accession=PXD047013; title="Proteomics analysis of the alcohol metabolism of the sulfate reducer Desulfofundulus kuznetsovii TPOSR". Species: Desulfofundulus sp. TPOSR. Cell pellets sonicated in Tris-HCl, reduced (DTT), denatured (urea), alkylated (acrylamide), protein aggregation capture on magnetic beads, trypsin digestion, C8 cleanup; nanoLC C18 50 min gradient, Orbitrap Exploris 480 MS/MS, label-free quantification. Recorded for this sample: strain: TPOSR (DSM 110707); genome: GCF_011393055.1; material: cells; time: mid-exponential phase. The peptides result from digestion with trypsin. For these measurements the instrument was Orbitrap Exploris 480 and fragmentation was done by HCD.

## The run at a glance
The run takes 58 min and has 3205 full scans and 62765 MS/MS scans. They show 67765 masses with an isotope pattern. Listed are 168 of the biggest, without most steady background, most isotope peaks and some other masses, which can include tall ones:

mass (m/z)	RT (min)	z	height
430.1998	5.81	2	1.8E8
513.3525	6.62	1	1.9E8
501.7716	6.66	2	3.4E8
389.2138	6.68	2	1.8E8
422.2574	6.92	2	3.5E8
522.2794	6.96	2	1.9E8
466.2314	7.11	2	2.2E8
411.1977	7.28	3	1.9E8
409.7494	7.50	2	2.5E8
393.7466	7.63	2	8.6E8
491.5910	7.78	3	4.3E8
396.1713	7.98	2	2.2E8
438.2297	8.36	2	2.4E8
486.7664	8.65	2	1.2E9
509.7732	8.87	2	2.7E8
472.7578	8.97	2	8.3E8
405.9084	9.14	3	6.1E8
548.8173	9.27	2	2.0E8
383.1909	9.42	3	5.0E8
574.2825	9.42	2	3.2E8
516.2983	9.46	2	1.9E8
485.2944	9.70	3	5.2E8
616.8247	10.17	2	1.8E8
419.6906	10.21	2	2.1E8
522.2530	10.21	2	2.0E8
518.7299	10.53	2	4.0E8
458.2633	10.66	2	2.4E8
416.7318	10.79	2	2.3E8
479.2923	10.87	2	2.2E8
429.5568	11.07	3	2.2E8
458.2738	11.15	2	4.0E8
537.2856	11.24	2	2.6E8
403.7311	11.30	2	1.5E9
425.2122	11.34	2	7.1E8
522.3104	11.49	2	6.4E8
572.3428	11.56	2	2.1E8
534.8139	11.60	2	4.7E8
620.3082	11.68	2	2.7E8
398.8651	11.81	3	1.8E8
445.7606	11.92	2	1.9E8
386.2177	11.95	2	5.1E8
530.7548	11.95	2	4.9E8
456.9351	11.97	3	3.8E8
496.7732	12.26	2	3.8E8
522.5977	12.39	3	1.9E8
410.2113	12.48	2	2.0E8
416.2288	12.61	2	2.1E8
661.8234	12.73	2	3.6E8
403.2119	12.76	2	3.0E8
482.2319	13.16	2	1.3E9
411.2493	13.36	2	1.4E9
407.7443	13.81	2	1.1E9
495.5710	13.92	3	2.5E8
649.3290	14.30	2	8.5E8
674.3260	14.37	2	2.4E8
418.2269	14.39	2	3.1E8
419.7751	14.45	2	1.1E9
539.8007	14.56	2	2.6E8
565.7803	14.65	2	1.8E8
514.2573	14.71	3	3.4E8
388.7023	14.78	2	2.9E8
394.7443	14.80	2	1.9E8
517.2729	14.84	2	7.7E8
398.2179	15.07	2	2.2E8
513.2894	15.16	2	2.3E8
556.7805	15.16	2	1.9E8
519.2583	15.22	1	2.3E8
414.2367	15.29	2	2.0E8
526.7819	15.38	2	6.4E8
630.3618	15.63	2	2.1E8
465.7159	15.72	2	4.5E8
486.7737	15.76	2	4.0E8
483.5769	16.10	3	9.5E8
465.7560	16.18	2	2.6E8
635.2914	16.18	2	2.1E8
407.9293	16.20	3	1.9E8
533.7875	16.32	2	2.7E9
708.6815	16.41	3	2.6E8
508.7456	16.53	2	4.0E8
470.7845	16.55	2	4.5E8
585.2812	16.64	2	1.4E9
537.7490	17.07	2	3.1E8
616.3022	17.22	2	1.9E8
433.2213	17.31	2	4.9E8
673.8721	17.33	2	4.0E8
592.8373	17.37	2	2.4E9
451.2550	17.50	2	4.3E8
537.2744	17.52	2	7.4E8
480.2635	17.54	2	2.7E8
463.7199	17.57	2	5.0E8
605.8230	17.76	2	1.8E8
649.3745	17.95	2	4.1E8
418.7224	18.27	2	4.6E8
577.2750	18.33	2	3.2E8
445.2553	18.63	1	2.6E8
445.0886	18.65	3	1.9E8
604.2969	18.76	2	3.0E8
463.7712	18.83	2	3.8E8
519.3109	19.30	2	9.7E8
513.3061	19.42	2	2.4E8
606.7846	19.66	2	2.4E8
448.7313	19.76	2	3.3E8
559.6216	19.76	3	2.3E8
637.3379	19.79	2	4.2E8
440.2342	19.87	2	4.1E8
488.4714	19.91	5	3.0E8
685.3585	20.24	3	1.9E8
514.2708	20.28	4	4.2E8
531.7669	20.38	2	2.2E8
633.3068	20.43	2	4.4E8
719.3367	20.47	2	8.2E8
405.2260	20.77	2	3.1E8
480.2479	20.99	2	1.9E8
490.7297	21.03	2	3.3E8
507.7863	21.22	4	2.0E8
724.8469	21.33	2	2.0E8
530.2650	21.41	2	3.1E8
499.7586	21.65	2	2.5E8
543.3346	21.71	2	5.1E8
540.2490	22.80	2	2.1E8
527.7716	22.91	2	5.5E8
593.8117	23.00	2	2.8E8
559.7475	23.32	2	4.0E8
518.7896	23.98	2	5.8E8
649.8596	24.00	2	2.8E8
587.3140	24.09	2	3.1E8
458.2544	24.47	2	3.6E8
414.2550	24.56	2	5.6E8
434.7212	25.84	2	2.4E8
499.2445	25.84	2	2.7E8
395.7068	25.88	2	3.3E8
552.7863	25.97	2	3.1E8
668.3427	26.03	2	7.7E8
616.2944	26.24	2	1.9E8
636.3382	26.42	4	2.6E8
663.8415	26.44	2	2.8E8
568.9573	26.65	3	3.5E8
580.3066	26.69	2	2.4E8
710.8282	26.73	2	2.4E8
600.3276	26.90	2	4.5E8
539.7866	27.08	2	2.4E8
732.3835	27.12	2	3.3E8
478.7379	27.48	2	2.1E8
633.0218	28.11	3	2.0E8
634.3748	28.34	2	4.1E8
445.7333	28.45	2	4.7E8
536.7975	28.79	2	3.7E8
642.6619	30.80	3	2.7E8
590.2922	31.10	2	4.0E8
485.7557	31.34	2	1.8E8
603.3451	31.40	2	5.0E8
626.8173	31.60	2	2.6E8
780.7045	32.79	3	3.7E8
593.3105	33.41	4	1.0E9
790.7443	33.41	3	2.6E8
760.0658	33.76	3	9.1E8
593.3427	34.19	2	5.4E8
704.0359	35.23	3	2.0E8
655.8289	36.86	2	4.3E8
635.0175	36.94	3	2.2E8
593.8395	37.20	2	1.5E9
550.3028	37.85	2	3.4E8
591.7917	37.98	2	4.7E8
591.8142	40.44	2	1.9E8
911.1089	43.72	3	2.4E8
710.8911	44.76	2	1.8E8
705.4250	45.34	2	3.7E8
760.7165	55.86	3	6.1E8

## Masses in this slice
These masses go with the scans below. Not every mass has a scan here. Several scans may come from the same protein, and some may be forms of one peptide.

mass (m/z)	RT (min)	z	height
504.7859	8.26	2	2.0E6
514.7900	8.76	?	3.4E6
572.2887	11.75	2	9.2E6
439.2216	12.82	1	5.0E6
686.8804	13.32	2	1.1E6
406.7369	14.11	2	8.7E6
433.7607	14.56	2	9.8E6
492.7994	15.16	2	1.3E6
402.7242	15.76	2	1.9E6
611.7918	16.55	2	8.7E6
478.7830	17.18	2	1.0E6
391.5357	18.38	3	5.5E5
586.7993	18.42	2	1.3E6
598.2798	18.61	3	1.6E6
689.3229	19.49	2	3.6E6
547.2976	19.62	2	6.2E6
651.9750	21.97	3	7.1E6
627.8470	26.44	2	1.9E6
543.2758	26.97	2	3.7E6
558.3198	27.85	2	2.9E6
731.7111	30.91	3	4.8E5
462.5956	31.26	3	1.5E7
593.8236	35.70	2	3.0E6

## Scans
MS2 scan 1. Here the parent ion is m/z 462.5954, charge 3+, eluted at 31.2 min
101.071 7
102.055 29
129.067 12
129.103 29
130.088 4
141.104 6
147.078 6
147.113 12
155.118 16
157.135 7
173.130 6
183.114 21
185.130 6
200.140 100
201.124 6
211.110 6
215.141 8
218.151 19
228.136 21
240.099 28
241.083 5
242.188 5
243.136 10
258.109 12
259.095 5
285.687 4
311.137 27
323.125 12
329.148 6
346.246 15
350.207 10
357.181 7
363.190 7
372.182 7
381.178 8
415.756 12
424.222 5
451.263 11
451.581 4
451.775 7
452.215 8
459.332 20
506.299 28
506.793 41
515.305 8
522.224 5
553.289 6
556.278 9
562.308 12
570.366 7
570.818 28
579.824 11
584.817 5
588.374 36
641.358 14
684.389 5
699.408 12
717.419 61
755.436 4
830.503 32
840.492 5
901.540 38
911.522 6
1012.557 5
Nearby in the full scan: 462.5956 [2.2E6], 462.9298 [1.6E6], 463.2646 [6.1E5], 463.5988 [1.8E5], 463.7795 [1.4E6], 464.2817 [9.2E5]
First choice: NLEQALEELKAK (secure, 99%)
Protein: Methylmalonyl-CoA epimerase (SAMN02745219_00418, A0A1M6BJE1, Desulfofundulus thermosubterraneus)
Peaks accounted for: 200.140 (a2), 717.419 (y6), 506.793 (y9-NH3(2+)), 901.540 (y8), 588.374 (y5), 830.503 (y7), 129.103 (y1-H2O), 102.055 (imm E), 506.299 (y9-H2O(2+)), 240.099 (int(EQ-H2O)), 570.818 (y10-H2O(2+)), 311.137 (int(EQA-H2O)), 228.136 (b2), 459.332 (y4), 218.151 (y2), 346.246 (y3), 258.109 (int(EQ)), 415.756 (y7(2+)), 699.408 (y6-H2O), 147.113 (y1), 579.824 (y10(2+)), 243.136 (int(LE)), 350.207 (y6-H2O(2+)), 556.278 (b5), 515.305 (y9(2+)), 215.141 (int(LE-CO)), 101.071 (imm Q), 357.181 (b3), 570.366 (y5-H2O), 157.135 (int(AL-CO)), 211.110 (b2-NH3), 329.148 (int(EQA)), 201.124 (y2-NH3), 185.130 (int(AL)), 242.188 (int(LK)), 241.083 (int(EE-H2O)), 259.095 (int(EE)), 584.817 (b10(2+)), 285.687 (y5-H2O(2+)), 130.088 (y1-NH3)

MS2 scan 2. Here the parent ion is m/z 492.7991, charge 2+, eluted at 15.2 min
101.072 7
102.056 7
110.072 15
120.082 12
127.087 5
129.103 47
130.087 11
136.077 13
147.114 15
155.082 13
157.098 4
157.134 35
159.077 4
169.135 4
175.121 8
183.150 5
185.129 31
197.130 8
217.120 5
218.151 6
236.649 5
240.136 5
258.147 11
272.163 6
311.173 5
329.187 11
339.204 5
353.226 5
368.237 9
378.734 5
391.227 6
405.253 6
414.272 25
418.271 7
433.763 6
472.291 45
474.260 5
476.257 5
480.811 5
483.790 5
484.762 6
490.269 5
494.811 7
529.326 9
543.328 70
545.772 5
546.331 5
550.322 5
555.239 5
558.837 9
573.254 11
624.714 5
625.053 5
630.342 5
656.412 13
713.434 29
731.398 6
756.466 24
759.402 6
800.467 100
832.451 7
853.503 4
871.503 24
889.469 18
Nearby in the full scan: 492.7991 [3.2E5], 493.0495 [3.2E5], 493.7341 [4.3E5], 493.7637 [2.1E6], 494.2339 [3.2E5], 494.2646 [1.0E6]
First choice: LASGIAPVTR (secure, 99%)
Protein: 5-methylthioadenosine/S-adenosylhomocysteine deaminase (mtaD, A0A1M6EJ89, Desulfofundulus thermosubterraneus)
Peaks accounted for: 800.467 (y8), 543.328 (y5), 472.291 (y4), 157.134 (a2), 185.129 (b2), 713.434 (y7), 871.503 (y9), 656.412 (y6), 329.187 (b4), 258.147 (int(SGI)), 175.121 (y1), 197.130 (int(PV)), 272.163 (b3), 483.790 (precursor-H2O(2+)), 311.173 (b4-H2O), 339.204 (int(GIAP)), 240.136 (int(SGI-H2O)), 159.077 (int(AS)), 169.135 (int(PV-CO)), 853.503 (y9-H2O)

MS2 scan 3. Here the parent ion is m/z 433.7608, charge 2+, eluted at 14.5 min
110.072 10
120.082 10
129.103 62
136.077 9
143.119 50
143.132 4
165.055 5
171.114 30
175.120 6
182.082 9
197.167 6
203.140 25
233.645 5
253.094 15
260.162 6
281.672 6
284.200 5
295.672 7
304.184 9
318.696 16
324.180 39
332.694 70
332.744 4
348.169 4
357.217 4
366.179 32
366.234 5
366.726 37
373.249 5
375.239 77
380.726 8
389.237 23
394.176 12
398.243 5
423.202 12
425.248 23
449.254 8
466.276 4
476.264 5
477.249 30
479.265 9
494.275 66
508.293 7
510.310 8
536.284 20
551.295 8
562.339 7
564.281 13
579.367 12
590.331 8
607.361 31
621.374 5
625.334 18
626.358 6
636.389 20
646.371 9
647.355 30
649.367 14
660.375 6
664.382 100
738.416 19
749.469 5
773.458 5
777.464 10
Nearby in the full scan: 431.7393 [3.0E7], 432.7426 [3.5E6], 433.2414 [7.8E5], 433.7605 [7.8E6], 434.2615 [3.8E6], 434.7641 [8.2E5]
First choice: KIDHIGIA (secure, 99%)
Protein: Methylmalonyl-CoA epimerase (SAMN02745219_00418, A0A1M6BJE1, Desulfofundulus thermosubterraneus)
Peaks accounted for: 664.382 (b6), 332.694 (b6(2+)), 494.275 (b4), 143.119 (int(IG-CO)), 324.180 (b6-NH3(2+)), 366.179 (int(IDH)), 607.361 (b5), 171.114 (int(IG)), 477.249 (b4-NH3), 647.355 (b6-NH3), 203.140 (y2), 425.248 (precursor-NH3(2+)), 389.237 (b7(2+)), 636.389 (a6), 738.416 (y7), 625.334 (y6), 253.094 (int(DH)), 579.367 (a5), 423.202 (int(DHIG)), 110.072 (imm H), 777.464 (b7), 646.371 (b6-H2O), 479.265 (int(IDHI)), 304.184 (b5(2+)), 590.331 (b5-NH3), 380.726 (b7-NH3(2+)), 510.310 (y5), 295.672 (b5-NH3(2+)), 260.162 (y3), 749.469 (a7), 373.249 (y4), 284.200 (int(IGI)), 476.264 (b4-H2O), 466.276 (a4), 357.217 (b3)

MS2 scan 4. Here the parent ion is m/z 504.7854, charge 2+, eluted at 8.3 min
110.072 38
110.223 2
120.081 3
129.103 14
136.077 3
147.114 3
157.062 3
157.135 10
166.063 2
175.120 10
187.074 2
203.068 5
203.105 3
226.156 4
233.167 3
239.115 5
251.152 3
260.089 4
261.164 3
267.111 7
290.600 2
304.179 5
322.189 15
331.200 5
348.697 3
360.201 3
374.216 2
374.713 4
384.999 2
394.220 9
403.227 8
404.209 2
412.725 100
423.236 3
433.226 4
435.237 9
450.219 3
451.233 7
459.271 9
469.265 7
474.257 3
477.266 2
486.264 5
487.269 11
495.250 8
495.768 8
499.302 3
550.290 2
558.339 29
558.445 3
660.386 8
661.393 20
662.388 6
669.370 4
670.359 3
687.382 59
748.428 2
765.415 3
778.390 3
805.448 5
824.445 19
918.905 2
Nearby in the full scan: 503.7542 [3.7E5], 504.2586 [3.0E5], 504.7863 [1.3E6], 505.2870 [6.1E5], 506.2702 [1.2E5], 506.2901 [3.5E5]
First choice: ALHEVVRGQ (secure, 99%)
Protein: DNA-directed RNA polymerase subunit omega (rpoZ, A0A1M6BQE5, Desulfofundulus thermosubterraneus)
Peaks accounted for: 412.725 (y7(2+)), 687.382 (y6), 110.072 (imm H), 558.339 (y5), 824.445 (y7), 322.189 (b3), 157.135 (a2), 459.271 (y4), 267.111 (int(HE)), 469.265 (y8(2+)), 451.233 (b4), 304.179 (b3-H2O), 239.115 (int(HE-CO)), 433.226 (b4-H2O), 669.370 (y6-H2O), 251.152 (int(LH)), 360.201 (y3), 670.359 (y6-NH3), 423.236 (b8-NH3(2+)), 404.209 (y7-NH3(2+)), 187.074 (y2-NH3)

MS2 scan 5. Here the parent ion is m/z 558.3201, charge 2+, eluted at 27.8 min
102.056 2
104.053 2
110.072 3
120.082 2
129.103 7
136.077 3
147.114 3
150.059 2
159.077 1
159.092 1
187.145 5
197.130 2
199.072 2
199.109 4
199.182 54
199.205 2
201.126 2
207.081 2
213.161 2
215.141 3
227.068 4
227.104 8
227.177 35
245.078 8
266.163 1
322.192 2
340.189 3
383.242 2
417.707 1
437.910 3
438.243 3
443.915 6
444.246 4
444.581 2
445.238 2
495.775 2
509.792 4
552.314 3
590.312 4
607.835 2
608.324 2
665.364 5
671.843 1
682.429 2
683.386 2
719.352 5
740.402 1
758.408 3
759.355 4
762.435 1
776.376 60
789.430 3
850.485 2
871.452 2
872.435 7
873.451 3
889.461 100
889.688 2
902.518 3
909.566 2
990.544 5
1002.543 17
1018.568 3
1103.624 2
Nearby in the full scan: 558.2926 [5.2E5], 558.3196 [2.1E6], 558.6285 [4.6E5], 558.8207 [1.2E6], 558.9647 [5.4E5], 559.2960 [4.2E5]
First choice: ILIGERINGM (secure, 99%)
Protein: Methyltetrahydrofolate--corrinoid methyltransferase (GFC01_12460, A0A6N7ISZ0, Desulfofundulus thermobenzoicus)
Peaks accounted for: 889.461 (y8), 776.376 (y7), 199.182 (a2), 227.177 (b2), 1002.543 (y9), 872.435 (y8-NH3), 719.352 (y6), 590.312 (y5), 759.355 (y7-NH3), 445.238 (y8(2+)), 104.053 (imm M), 682.429 (b6), 102.056 (imm E), 871.452 (y8-H2O), 207.081 (y2), 150.059 (y1), 909.566 (b8)

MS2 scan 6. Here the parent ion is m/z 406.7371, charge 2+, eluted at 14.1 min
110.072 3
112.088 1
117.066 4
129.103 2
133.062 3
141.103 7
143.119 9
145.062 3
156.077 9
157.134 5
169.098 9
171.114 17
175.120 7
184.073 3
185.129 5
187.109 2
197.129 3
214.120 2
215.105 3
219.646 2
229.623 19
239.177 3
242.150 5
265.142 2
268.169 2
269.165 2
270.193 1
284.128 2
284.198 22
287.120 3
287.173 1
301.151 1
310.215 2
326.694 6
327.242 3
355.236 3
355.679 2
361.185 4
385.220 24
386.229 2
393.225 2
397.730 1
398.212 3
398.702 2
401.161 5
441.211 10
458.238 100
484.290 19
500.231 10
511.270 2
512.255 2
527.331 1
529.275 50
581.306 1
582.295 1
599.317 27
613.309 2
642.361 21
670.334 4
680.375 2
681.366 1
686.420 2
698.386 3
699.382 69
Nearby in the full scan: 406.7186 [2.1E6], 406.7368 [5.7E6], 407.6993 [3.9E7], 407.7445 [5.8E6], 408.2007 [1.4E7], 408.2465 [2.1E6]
First choice: LGLAPGER (secure, 99%)
Protein: Long-chain acyl-CoA synthetase (SAMN02745219_00613, A0A1M6CA25, Desulfofundulus thermosubterraneus)
Peaks accounted for: 458.238 (y4), 699.382 (y7), 529.275 (y5), 284.198 (b3), 642.361 (y6), 229.623 (y4(2+)), 171.114 (b2), 441.211 (y4-NH3), 143.119 (a2), 169.098 (int(AP)), 175.120 (y1), 141.103 (int(AP-CO)), 242.150 (int(GLA)), 157.134 (int(LA-CO)), 185.129 (int(LA)), 361.185 (y3), 327.242 (a4), 355.236 (b4), 265.142 (y5(2+)), 511.270 (y5-H2O), 681.366 (y7-H2O), 397.730 (precursor-H2O(2+)), 112.088 (imm R-NH3)

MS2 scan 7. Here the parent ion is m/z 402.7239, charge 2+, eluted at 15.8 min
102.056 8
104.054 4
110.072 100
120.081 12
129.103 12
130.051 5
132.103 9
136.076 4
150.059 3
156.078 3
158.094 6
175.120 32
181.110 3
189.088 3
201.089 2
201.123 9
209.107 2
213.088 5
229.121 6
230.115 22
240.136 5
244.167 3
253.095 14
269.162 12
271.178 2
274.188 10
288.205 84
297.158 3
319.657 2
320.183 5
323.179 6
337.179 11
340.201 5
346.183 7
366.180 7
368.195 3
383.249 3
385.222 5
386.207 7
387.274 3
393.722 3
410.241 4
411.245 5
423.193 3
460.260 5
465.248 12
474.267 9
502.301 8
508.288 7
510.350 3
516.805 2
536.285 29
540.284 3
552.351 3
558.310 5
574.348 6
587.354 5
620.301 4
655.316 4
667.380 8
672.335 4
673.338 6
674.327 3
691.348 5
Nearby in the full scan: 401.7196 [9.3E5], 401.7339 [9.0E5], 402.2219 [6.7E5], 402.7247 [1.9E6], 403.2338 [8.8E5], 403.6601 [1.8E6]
First choice: HDLVAHL (secure, 98%)
Protein: 5-methylthioadenosine/S-adenosylhomocysteine deaminase (mtaD, A0A1M6EJ89, Desulfofundulus thermosubterraneus)
Peaks accounted for: 110.072 (imm H), 536.285 (b5), 253.095 (b2), 465.248 (b4), 269.162 (y2), 337.179 (b6(2+)), 132.103 (y1), 667.380 (y6), 366.180 (b3), 508.288 (a5), 673.338 (b6), 340.201 (y3), 393.722 (precursor-H2O(2+)), 552.351 (y5)

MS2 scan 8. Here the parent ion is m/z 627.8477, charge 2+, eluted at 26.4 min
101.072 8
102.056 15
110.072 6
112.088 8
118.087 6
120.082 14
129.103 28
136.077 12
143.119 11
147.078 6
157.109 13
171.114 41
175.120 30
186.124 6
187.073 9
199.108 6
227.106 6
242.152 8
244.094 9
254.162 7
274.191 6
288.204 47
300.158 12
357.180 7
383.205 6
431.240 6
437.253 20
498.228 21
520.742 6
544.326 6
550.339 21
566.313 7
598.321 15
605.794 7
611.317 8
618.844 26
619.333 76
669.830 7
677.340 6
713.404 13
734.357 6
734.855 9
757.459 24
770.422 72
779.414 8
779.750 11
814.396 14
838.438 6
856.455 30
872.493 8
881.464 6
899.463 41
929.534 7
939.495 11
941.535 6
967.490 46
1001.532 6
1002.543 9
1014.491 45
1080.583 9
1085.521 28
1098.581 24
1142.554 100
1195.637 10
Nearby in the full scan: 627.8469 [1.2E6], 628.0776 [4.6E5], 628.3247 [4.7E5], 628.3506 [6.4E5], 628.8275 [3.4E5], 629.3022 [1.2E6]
First choice: RPEDILNEIR (secure, 99%)
Protein: tRNA-2-methylthio-N(6)-dimethylallyladenosine synthase (miaB, A0A1M6BN26, Desulfofundulus thermosubterraneus)
Peaks accounted for: 619.333 (precursor-NH3(2+)), 288.204 (y2), 967.490 (b8), 175.120 (y1), 618.844 (precursor-H2O(2+)), 1098.581 (y9), 757.459 (y6), 498.228 (b4), 102.056 (imm E), 157.109 (y1-H2O), 939.495 (a8), 1080.583 (b9), 112.088 (imm R-NH3), 872.493 (y7), 611.317 (b5), 254.162 (b2), 357.180 (int(LNE)), 838.438 (b7), 383.205 (b3), 1001.532 (y8)

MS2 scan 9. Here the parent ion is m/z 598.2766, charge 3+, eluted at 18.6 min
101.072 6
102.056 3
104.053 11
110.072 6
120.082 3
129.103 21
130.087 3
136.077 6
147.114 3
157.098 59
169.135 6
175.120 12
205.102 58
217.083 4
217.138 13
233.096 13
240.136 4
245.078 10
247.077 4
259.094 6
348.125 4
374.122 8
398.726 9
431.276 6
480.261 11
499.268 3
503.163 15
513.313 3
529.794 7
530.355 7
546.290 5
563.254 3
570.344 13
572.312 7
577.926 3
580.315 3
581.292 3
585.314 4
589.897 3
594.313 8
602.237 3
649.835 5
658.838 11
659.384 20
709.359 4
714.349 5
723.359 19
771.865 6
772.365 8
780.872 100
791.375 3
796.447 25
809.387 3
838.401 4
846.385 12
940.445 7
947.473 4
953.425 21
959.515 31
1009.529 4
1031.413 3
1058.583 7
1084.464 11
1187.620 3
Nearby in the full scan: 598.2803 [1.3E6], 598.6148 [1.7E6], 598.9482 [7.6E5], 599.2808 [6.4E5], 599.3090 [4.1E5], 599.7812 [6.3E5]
First choice: TMDEEEVYHEVQKR (probable, 90%)
Protein: 5-methylthioadenosine/S-adenosylhomocysteine deaminase (mtaD, A0A1M6EJ89, Desulfofundulus thermosubterraneus)
Peaks accounted for: 780.872 (y12(2+)), 205.102 (a2), 959.515 (y7), 796.447 (y6), 659.384 (y5), 723.359 (y11(2+)), 503.163 (int(DEEE)), 233.096 (b2), 175.120 (y1), 846.385 (y13(2+)), 658.838 (y10(2+)), 480.261 (y7(2+)), 104.053 (imm M), 245.078 (int(DE)), 398.726 (y6(2+)), 772.365 (y12-NH3(2+)), 594.313 (y9(2+)), 374.122 (int(DEE)), 1058.583 (y8), 529.794 (y8(2+)), 136.077 (imm Y), 771.865 (y12-H2O(2+)), 110.072 (imm H), 101.072 (imm Q), 431.276 (y3), 259.094 (int(EE)), 714.349 (y11-H2O(2+)), 649.835 (y10-H2O(2+)), 348.125 (b3), 217.083 (int(DE-CO)), 585.314 (y9-H2O(2+)), 247.077 (int(MD)), 513.313 (y4-NH3), 1187.620 (y9), 102.056 (imm E)

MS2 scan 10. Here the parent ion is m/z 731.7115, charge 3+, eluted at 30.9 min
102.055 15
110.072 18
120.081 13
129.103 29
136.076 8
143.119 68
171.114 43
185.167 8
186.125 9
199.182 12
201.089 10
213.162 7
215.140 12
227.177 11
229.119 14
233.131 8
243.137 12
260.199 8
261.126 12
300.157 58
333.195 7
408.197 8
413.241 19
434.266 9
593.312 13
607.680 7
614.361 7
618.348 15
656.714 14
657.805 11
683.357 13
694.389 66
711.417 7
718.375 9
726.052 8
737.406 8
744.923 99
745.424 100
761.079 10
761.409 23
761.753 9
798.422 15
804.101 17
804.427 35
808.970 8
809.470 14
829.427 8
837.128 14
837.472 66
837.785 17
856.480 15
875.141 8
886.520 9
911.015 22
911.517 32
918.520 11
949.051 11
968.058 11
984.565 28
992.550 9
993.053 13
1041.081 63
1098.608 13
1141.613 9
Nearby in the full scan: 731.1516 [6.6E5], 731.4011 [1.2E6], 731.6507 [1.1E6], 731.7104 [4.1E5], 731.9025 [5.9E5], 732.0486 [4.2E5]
First choice: LAEVGRLFPDHEALVFHDQ (uncertain, 40%) or something unlisted (uncertain, 60%)
Protein: Long-chain acyl-CoA synthetase (SAMN02745219_00613, A0A1M6CA25, Desulfofundulus thermosubterraneus), if the peptide is right
Peaks accounted for: 413.241 (b4), 110.072 (imm H), 102.055 (imm E), 1098.608 (b10), 120.081 (imm F), 718.375 (b13(2+)), 886.520 (b8), 829.427 (y7)

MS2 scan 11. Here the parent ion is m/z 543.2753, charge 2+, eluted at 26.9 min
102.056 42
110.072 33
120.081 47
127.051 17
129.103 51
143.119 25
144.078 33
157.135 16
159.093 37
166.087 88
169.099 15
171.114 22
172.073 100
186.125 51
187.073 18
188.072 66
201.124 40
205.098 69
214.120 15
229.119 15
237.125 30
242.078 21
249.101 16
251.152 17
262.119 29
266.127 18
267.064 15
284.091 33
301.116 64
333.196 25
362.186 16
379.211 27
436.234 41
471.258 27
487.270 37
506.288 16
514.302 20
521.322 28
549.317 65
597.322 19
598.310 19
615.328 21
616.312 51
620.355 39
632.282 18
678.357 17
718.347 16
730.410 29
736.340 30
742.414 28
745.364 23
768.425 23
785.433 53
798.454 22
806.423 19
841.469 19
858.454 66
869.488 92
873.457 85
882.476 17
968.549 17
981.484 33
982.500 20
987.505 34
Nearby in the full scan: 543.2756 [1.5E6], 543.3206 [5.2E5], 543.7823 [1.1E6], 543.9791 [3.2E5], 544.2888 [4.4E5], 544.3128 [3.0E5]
First choice: NGEGIQHIAF (secure, 99%)
Protein: Methylmalonyl-CoA epimerase (SAMN02745219_00418, A0A1M6BJE1, Desulfofundulus thermosubterraneus)
Peaks accounted for: 172.073 (b2), 166.087 (y1), 301.116 (b3), 785.433 (y7), 120.081 (imm F), 102.056 (imm E), 436.234 (int(GIQH)), 487.270 (y4), 284.091 (b3-NH3), 144.078 (a2), 110.072 (imm H), 237.125 (y2), 736.340 (b7), 379.211 (int(IQH)), 615.328 (y5)

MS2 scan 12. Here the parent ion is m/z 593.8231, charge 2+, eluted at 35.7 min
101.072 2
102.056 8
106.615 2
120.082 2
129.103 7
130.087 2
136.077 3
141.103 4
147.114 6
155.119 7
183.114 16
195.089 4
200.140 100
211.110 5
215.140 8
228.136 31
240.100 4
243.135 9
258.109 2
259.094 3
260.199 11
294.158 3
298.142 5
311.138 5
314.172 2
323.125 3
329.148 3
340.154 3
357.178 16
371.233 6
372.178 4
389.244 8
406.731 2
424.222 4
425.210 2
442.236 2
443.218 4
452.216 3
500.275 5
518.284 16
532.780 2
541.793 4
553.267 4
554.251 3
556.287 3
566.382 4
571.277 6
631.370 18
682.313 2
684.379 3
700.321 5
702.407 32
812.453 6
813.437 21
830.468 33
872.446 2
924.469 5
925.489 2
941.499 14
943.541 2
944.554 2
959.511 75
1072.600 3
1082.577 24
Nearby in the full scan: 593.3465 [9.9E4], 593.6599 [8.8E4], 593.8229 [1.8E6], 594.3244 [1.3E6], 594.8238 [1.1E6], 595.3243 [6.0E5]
Compared with scan 1, this peptide measures about 199.13 Da lighter. Recurring here: that scan's b2, b3 and y1. Moved by the same mass: scan 1's y4 to 260.199 (y2 here), y5 to 389.244 (y3 here), y6 to 518.284 (y4 here), y7 to 631.370 (y5 here), y8 to 702.407 (y6 here).
First choice: NLEQALEELK (secure, 99%)
Protein: Methylmalonyl-CoA epimerase (SAMN02745219_00418, A0A1M6BJE1, Desulfofundulus thermosubterraneus)
Peaks accounted for: 200.140 (a2), 959.511 (y8), 830.468 (y7), 702.407 (y6), 228.136 (b2), 813.437 (y7-NH3), 631.370 (y5), 357.178 (b3), 518.284 (y4), 941.499 (y8-H2O), 260.199 (y2), 243.135 (int(LE)), 102.056 (imm E), 389.244 (y3), 215.140 (int(LE-CO)), 129.103 (y1-H2O), 371.233 (y3-H2O), 147.114 (y1), 812.453 (y7-H2O), 211.110 (b2-NH3), 311.138 (int(EQA-H2O)), 500.275 (y4-H2O), 443.218 (int(ALEE)), 372.178 (int(LEE)), 240.100 (int(EQ-H2O)), 329.148 (int(EQA)), 259.094 (int(EE)), 340.154 (b3-NH3), 1072.600 (y9), 258.109 (int(EQ)), 101.072 (imm Q), 130.087 (y1-NH3), 406.731 (y7-H2O(2+)), 314.172 (int(ALE))

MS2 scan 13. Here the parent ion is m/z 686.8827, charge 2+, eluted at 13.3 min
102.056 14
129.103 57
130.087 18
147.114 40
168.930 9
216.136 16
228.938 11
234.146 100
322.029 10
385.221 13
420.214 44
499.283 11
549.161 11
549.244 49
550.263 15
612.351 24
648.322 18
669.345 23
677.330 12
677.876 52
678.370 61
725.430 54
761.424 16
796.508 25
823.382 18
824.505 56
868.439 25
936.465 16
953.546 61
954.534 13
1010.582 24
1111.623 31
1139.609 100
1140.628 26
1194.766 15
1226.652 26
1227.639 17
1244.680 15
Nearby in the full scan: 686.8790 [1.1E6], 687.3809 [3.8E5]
First choice: RVEQVLVEGESK (probable, 90%)
Protein: tRNA-2-methylthio-N(6)-dimethylallyladenosine synthase (miaB, A0A1M6BN26, Desulfofundulus thermosubterraneus)
Peaks accounted for: 234.146 (y2), 1139.609 (b10), 953.546 (b8), 678.370 (precursor-NH3(2+)), 129.103 (y1-H2O), 824.505 (b7), 725.430 (b6), 677.876 (precursor-H2O(2+)), 420.214 (y4), 147.114 (y1), 1111.623 (a10), 1226.652 (b11), 796.508 (a7), 1010.582 (b9), 612.351 (b5), 648.322 (y6), 130.087 (y1-NH3), 216.136 (y2-H2O), 102.056 (imm E), 385.221 (b3)

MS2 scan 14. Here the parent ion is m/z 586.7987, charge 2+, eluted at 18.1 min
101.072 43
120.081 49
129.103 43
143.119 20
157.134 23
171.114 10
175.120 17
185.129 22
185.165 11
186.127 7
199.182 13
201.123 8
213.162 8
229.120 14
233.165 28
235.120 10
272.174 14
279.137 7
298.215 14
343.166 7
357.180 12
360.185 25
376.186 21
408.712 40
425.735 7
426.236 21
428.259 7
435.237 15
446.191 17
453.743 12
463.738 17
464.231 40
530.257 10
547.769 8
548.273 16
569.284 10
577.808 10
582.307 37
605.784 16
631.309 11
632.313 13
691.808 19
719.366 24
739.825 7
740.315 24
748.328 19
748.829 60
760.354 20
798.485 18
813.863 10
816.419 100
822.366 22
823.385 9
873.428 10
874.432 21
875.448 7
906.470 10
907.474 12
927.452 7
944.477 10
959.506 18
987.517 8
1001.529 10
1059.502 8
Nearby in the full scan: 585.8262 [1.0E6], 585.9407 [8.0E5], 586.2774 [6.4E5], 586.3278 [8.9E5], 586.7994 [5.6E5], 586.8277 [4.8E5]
First choice: LDQPHFYPR (secure, 99%)
Protein: 5-methylthioadenosine/S-adenosylhomocysteine deaminase (mtaD, A0A1M6EJ89, Desulfofundulus thermosubterraneus)
Peaks accounted for: 816.419 (y6), 120.081 (imm F), 101.072 (imm Q), 408.712 (y6(2+)), 464.231 (y7-NH3(2+)), 582.307 (y4), 360.185 (y5(2+)), 719.366 (y5), 175.120 (y1), 435.237 (y3), 229.120 (b2), 272.174 (y2), 357.180 (b3), 944.477 (y7), 530.257 (y8(2+)), 1059.502 (y8), 201.123 (a2), 927.452 (y7-NH3)

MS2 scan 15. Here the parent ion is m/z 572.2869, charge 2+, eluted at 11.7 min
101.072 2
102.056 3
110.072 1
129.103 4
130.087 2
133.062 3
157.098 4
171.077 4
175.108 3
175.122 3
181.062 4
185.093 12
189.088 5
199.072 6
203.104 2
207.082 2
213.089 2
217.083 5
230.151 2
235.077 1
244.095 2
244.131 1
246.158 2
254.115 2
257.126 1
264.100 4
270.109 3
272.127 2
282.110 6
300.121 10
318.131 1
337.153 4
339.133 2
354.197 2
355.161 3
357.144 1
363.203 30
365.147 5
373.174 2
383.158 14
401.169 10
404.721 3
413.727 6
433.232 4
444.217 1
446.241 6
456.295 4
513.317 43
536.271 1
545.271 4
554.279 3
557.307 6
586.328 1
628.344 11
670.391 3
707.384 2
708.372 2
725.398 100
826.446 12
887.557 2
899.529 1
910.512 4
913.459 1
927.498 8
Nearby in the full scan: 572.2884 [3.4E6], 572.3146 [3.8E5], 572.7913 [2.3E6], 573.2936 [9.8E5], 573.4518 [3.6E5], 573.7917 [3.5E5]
First choice: ESTTPDGPIAR (secure, 99%)
Protein: Methylmalonyl-CoA epimerase (SAMN02745219_00418, A0A1M6BJE1, Desulfofundulus thermosubterraneus)
Peaks accounted for: 725.398 (y7), 513.317 (y5), 363.203 (y7(2+)), 185.093 (int(PD-CO)), 826.446 (y8), 628.344 (y6), 300.121 (b3-H2O), 401.169 (b4-H2O), 927.498 (y9), 413.727 (y8(2+)), 199.072 (b2-H2O), 217.083 (b2), 189.088 (a2), 456.295 (y4), 102.056 (a1), 175.108 (int(TT-CO)), 175.122 (y1), 404.721 (y8-H2O(2+)), 270.109 (int(PDG)), 203.104 (int(TT)), 354.197 (y7-H2O(2+)), 708.372 (y7-NH3), 246.158 (y2), 707.384 (y7-H2O), 213.089 (int(PD)), 318.131 (b3)

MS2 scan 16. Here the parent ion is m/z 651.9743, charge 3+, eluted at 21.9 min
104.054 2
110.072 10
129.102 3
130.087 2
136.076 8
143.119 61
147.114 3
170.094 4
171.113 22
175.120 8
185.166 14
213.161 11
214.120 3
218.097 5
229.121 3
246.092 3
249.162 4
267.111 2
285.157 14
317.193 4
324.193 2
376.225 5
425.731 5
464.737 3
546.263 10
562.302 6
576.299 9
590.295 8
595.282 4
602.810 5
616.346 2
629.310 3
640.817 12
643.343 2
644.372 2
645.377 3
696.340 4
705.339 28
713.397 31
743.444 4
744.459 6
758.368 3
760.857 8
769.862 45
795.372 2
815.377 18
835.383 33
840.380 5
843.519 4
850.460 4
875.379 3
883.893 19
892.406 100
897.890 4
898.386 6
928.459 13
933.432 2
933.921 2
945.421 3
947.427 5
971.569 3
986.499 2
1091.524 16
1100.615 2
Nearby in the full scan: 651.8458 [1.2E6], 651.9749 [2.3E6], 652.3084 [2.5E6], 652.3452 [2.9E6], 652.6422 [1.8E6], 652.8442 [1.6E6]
First choice: AVNMEEESLRAEQYER (secure, 99%)
Protein: Putative heme d1 biosynthesis radical SAM protein NirJ2 (SAMN02745219_03071, A0A1M6L7A9, Desulfofundulus thermosubterraneus)
Peaks accounted for: 892.406 (y14(2+)), 143.119 (a2), 769.862 (y12(2+)), 835.383 (y13(2+)), 705.339 (y11(2+)), 171.113 (b2), 883.893 (y14-NH3(2+)), 285.157 (b3), 640.817 (y10(2+)), 576.299 (y9(2+)), 760.857 (y12-H2O(2+)), 175.120 (y1), 136.076 (imm Y), 218.097 (int(NM-CO)), 696.340 (y11-H2O(2+)), 595.282 (y4), 246.092 (int(NM)), 214.120 (int(VN)), 795.372 (y6), 933.432 (y15-NH3(2+)), 104.054 (imm M)

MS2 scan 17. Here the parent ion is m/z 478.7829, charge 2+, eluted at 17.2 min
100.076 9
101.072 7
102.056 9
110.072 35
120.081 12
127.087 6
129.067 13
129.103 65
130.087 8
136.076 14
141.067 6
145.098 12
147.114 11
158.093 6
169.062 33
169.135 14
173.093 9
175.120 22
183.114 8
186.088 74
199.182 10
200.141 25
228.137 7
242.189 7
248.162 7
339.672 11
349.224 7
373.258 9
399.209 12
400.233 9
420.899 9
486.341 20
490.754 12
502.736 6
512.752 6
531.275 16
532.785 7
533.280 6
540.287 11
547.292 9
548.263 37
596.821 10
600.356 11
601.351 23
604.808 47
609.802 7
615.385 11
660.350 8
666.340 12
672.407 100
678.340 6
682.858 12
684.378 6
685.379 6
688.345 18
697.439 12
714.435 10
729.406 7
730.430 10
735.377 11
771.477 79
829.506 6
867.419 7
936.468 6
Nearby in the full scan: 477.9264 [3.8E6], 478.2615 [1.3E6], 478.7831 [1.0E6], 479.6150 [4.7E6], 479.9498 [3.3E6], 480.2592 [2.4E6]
First choice: GQVGEIVVR (secure, 99%)
Protein: Long-chain acyl-CoA synthetase (SAMN02745219_00613, A0A1M6CA25, Desulfofundulus thermosubterraneus)
Peaks accounted for: 672.407 (y6), 771.477 (y7), 186.088 (b2), 169.062 (b2-NH3), 175.120 (y1), 486.341 (y4), 615.385 (y5), 373.258 (y3), 102.056 (imm E), 101.072 (imm Q), 158.093 (a2)

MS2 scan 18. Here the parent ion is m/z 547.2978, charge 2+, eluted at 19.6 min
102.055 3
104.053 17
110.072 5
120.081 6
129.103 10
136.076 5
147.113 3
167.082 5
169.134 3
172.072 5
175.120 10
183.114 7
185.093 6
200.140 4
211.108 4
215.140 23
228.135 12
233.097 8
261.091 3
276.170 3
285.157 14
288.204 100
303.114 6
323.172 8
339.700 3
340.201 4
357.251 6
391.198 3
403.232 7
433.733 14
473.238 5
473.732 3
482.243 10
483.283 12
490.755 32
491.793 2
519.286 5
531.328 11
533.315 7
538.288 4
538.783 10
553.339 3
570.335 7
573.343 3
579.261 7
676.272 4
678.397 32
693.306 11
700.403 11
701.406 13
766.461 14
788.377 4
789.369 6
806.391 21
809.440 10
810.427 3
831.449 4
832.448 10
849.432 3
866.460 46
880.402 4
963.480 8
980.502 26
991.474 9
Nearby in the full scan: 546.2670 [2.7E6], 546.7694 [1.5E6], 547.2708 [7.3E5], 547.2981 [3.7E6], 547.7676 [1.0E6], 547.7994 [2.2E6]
First choice: INGMFKDIR (secure, 99%)
Protein: Methyltetrahydrofolate--corrinoid methyltransferase (GFC01_12460, A0A6N7ISZ0, Desulfofundulus thermobenzoicus)
Peaks accounted for: 288.204 (y2), 866.460 (y7), 490.755 (y8(2+)), 678.397 (y5), 980.502 (y8), 806.391 (b7), 104.053 (imm M), 285.157 (b3), 433.733 (y7(2+)), 228.135 (b2), 531.328 (y4), 538.783 (precursor-NH3(2+)), 809.440 (y6), 175.120 (y1), 482.243 (y8-NH3(2+)), 963.480 (y8-NH3), 403.232 (y3), 120.081 (imm F), 789.369 (b7-NH3), 303.114 (int(NGM)), 172.072 (int(NG)), 788.377 (b7-H2O), 211.108 (b2-NH3), 200.140 (a2), 538.288 (precursor-H2O(2+)), 339.700 (y5(2+)), 276.170 (int(FK)), 849.432 (y7-NH3), 391.198 (int(FKD))

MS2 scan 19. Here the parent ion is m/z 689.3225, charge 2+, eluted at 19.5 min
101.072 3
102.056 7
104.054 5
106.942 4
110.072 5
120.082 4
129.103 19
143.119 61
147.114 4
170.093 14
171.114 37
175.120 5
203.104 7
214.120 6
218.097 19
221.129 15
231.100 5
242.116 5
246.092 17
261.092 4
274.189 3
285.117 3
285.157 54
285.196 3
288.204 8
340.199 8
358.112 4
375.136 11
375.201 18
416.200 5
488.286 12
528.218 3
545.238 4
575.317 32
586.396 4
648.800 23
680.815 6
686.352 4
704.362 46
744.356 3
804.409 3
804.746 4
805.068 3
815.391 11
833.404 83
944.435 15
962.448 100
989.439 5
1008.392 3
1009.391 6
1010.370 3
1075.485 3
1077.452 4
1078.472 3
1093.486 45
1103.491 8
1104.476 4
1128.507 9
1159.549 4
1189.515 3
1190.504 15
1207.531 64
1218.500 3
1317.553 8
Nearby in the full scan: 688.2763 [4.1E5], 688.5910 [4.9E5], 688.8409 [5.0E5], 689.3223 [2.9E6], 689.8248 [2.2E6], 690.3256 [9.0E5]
First choice: AVNMEEESLRAE (secure, 99%)
Protein: Putative heme d1 biosynthesis radical SAM protein NirJ2 (SAMN02745219_03071, A0A1M6L7A9, Desulfofundulus thermosubterraneus)
Peaks accounted for: 962.448 (y8), 833.404 (y7), 1207.531 (y10), 143.119 (a2), 285.157 (b3), 704.362 (y6), 1093.486 (y9), 171.114 (b2), 575.317 (y5), 218.097 (int(NM-CO)), 375.201 (y3), 246.092 (int(NM)), 1190.504 (y10-NH3), 944.435 (y8-H2O), 488.286 (y4), 815.391 (y7-H2O), 375.136 (int(NME)), 102.056 (imm E), 214.120 (int(VN)), 680.815 (precursor-NH3(2+)), 104.054 (imm M), 416.200 (b4), 1159.549 (b10), 686.352 (y6-H2O), 261.092 (int(ME)), 545.238 (b5), 1189.515 (y10-H2O), 528.218 (b5-NH3), 1075.485 (y9-H2O)

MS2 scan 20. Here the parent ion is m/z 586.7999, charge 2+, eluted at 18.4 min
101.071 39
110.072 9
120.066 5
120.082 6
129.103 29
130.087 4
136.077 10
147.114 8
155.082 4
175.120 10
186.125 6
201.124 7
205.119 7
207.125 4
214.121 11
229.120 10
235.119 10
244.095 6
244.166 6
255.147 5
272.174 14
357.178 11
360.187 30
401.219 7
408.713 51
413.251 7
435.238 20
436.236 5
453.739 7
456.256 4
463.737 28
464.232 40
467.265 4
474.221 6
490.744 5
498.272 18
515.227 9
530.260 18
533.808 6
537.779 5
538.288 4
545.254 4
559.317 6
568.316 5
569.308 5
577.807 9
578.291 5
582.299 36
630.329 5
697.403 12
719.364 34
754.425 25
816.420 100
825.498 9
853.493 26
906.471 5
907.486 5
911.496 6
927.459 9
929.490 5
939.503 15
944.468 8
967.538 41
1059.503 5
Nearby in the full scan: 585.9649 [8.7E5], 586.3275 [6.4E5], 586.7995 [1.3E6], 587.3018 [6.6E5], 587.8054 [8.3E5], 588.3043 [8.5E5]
The same precursor as scan 14 and at about the same time. The peaks in common include that scan's y4, y5, y5(2+), y6, y6(2+), y7, y8 and y8(2+).
First choice: LDQPHFYPR (secure, 99%)
Protein: 5-methylthioadenosine/S-adenosylhomocysteine deaminase (mtaD, A0A1M6EJ89, Desulfofundulus thermosubterraneus)
Peaks accounted for: 816.420 (y6), 408.713 (y6(2+)), 464.232 (y7-NH3(2+)), 101.071 (imm Q), 582.299 (y4), 719.364 (y5), 360.187 (y5(2+)), 435.238 (y3), 530.260 (y8(2+)), 272.174 (y2), 357.178 (b3), 175.120 (y1), 229.120 (b2), 235.119 (int(PH)), 136.077 (imm Y), 110.072 (imm H), 927.459 (y7-NH3), 944.468 (y7), 201.124 (a2), 120.082 (imm F), 244.095 (int(DQ)), 490.744 (b8-H2O(2+)), 255.147 (y2-NH3), 578.291 (precursor-NH3(2+)), 1059.503 (y8), 207.125 (int(PH-CO)), 545.254 (int(PHFY))

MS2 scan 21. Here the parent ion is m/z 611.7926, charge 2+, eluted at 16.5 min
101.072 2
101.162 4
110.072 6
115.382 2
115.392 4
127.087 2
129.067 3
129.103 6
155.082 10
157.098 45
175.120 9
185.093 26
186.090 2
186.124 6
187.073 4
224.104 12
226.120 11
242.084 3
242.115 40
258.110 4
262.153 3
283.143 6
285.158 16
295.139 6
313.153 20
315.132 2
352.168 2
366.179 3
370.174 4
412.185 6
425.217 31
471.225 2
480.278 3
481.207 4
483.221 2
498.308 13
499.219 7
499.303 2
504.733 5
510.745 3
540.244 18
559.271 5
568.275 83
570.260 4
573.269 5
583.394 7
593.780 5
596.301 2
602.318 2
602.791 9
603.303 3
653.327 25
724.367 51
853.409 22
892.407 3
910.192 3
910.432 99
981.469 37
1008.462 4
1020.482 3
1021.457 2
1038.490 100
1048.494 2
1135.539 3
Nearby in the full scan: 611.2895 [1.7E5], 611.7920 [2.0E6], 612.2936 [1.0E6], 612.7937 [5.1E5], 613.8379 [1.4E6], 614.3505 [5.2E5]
First choice: SPGAGEALDYSR (secure, 99%)
Protein: 5-methylthioadenosine/S-adenosylhomocysteine deaminase (mtaD, A0A1M6EJ89, Desulfofundulus thermosubterraneus)
Peaks accounted for: 1038.490 (y10), 910.432 (y8), 568.275 (y11(2+)), 724.367 (y6), 157.098 (a2), 242.115 (b3), 981.469 (y9), 425.217 (y3), 185.093 (b2), 653.327 (y5), 853.409 (y7), 313.153 (b4), 540.244 (y4), 285.158 (a4), 224.104 (b3-H2O), 226.120 (int(PGA)), 155.082 (int(PG)), 602.791 (precursor-H2O(2+)), 175.120 (y1), 499.219 (b6), 412.185 (int(PGAGE)), 295.139 (b4-H2O), 283.143 (int(PGAG)), 559.271 (y11-H2O(2+)), 570.260 (b7), 370.174 (b5), 481.207 (b6-H2O), 258.110 (int(AGE)), 187.073 (int(GE)), 262.153 (y2), 1020.482 (y10-H2O), 129.067 (int(GA)), 1135.539 (y11), 510.745 (y10-H2O(2+)), 315.132 (int(GAGE)), 1021.457 (y10-NH3), 471.225 (a6), 483.221 (int(PGAGEA)), 127.087 (int(PG-CO)), 101.072 (int(GA-CO)), 186.090 (int(GAG))

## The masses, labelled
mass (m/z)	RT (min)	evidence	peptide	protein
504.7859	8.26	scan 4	ALHEVVRGQ	rpoZ
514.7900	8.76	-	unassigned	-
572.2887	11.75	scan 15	ESTTPDGPIAR	Methylmalonyl-CoA epimerase (A0A1M6BJE1)
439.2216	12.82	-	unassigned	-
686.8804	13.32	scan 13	RVEQVLVEGESK	miaB
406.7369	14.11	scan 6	LGLAPGER	Long-chain acyl-CoA synthetase (A0A1M6CA25)
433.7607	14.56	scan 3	KIDHIGIA	Methylmalonyl-CoA epimerase (A0A1M6BJE1)
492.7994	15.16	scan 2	LASGIAPVTR	mtaD
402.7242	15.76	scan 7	HDLVAHL	mtaD
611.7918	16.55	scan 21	SPGAGEALDYSR	mtaD
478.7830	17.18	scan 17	GQVGEIVVR	Long-chain acyl-CoA synthetase (A0A1M6CA25)
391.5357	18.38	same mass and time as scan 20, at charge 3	LDQPHFYPR	mtaD
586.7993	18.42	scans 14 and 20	LDQPHFYPR	mtaD
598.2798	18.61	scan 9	TMDEEEVYHEVQKR	mtaD
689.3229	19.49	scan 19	AVNMEEESLRAE	Putative heme d1 biosynthesis radical SAM protein NirJ2 (A0A1M6L7A9)
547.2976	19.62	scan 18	INGMFKDIR	Methyltetrahydrofolate--corrinoid methyltransferase (A0A6N7ISZ0)
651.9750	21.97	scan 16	AVNMEEESLRAEQYER	Putative heme d1 biosynthesis radical SAM protein NirJ2 (A0A1M6L7A9)
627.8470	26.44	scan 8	RPEDILNEIR	miaB
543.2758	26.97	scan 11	NGEGIQHIAF	Methylmalonyl-CoA epimerase (A0A1M6BJE1)
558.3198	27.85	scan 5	ILIGERINGM	Methyltetrahydrofolate--corrinoid methyltransferase (A0A6N7ISZ0)
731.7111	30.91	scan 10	LAEVGRLFPDHEALVFHDQ (only a guess)	Long-chain acyl-CoA synthetase (A0A1M6CA25), if the peptide is right
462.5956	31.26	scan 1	NLEQALEELKAK	Methylmalonyl-CoA epimerase (A0A1M6BJE1)
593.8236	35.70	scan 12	NLEQALEELK	Methylmalonyl-CoA epimerase (A0A1M6BJE1)

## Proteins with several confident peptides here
- Scans 1, 3, 11, 12 and 15: 5 peptides of Methylmalonyl-CoA epimerase (SAMN02745219_00418, A0A1M6BJE1, Desulfofundulus thermosubterraneus). These scans cover residues 6-13, 59-69, 74-83 and 87-98 of its 136 residues.
- Scans 2, 7, 9, 14, 20 and 21: 5 peptides of 5-methylthioadenosine/S-adenosylhomocysteine deaminase (mtaD, A0A1M6EJ89, Desulfofundulus thermosubterraneus). These scans cover residues 153-164, 278-287, 369-384 and 411-424 of its 433 residues.
- Scans 5 and 18: 2 peptides of Methyltetrahydrofolate--corrinoid methyltransferase (GFC01_12460, A0A6N7ISZ0, Desulfofundulus thermobenzoicus). These scans cover residues 2-16 of its 264 residues.
- Scans 6 and 17: 2 peptides of Long-chain acyl-CoA synthetase (SAMN02745219_00613, A0A1M6CA25, Desulfofundulus thermosubterraneus). These scans cover residues 46-53 and 352-360 of its 514 residues. Scan 10 may belong here too.
- Scans 8 and 13: 2 peptides of tRNA-2-methylthio-N(6)-dimethylallyladenosine synthase (miaB, A0A1M6BN26, Desulfofundulus thermosubterraneus). These scans cover residues 182-191 and 386-397 of its 446 residues.
- Scans 16 and 19: 2 peptides of Putative heme d1 biosynthesis radical SAM protein NirJ2 (SAMN02745219_03071, A0A1M6L7A9, Desulfofundulus thermosubterraneus). These scans cover residues 181-196 of its 333 residues.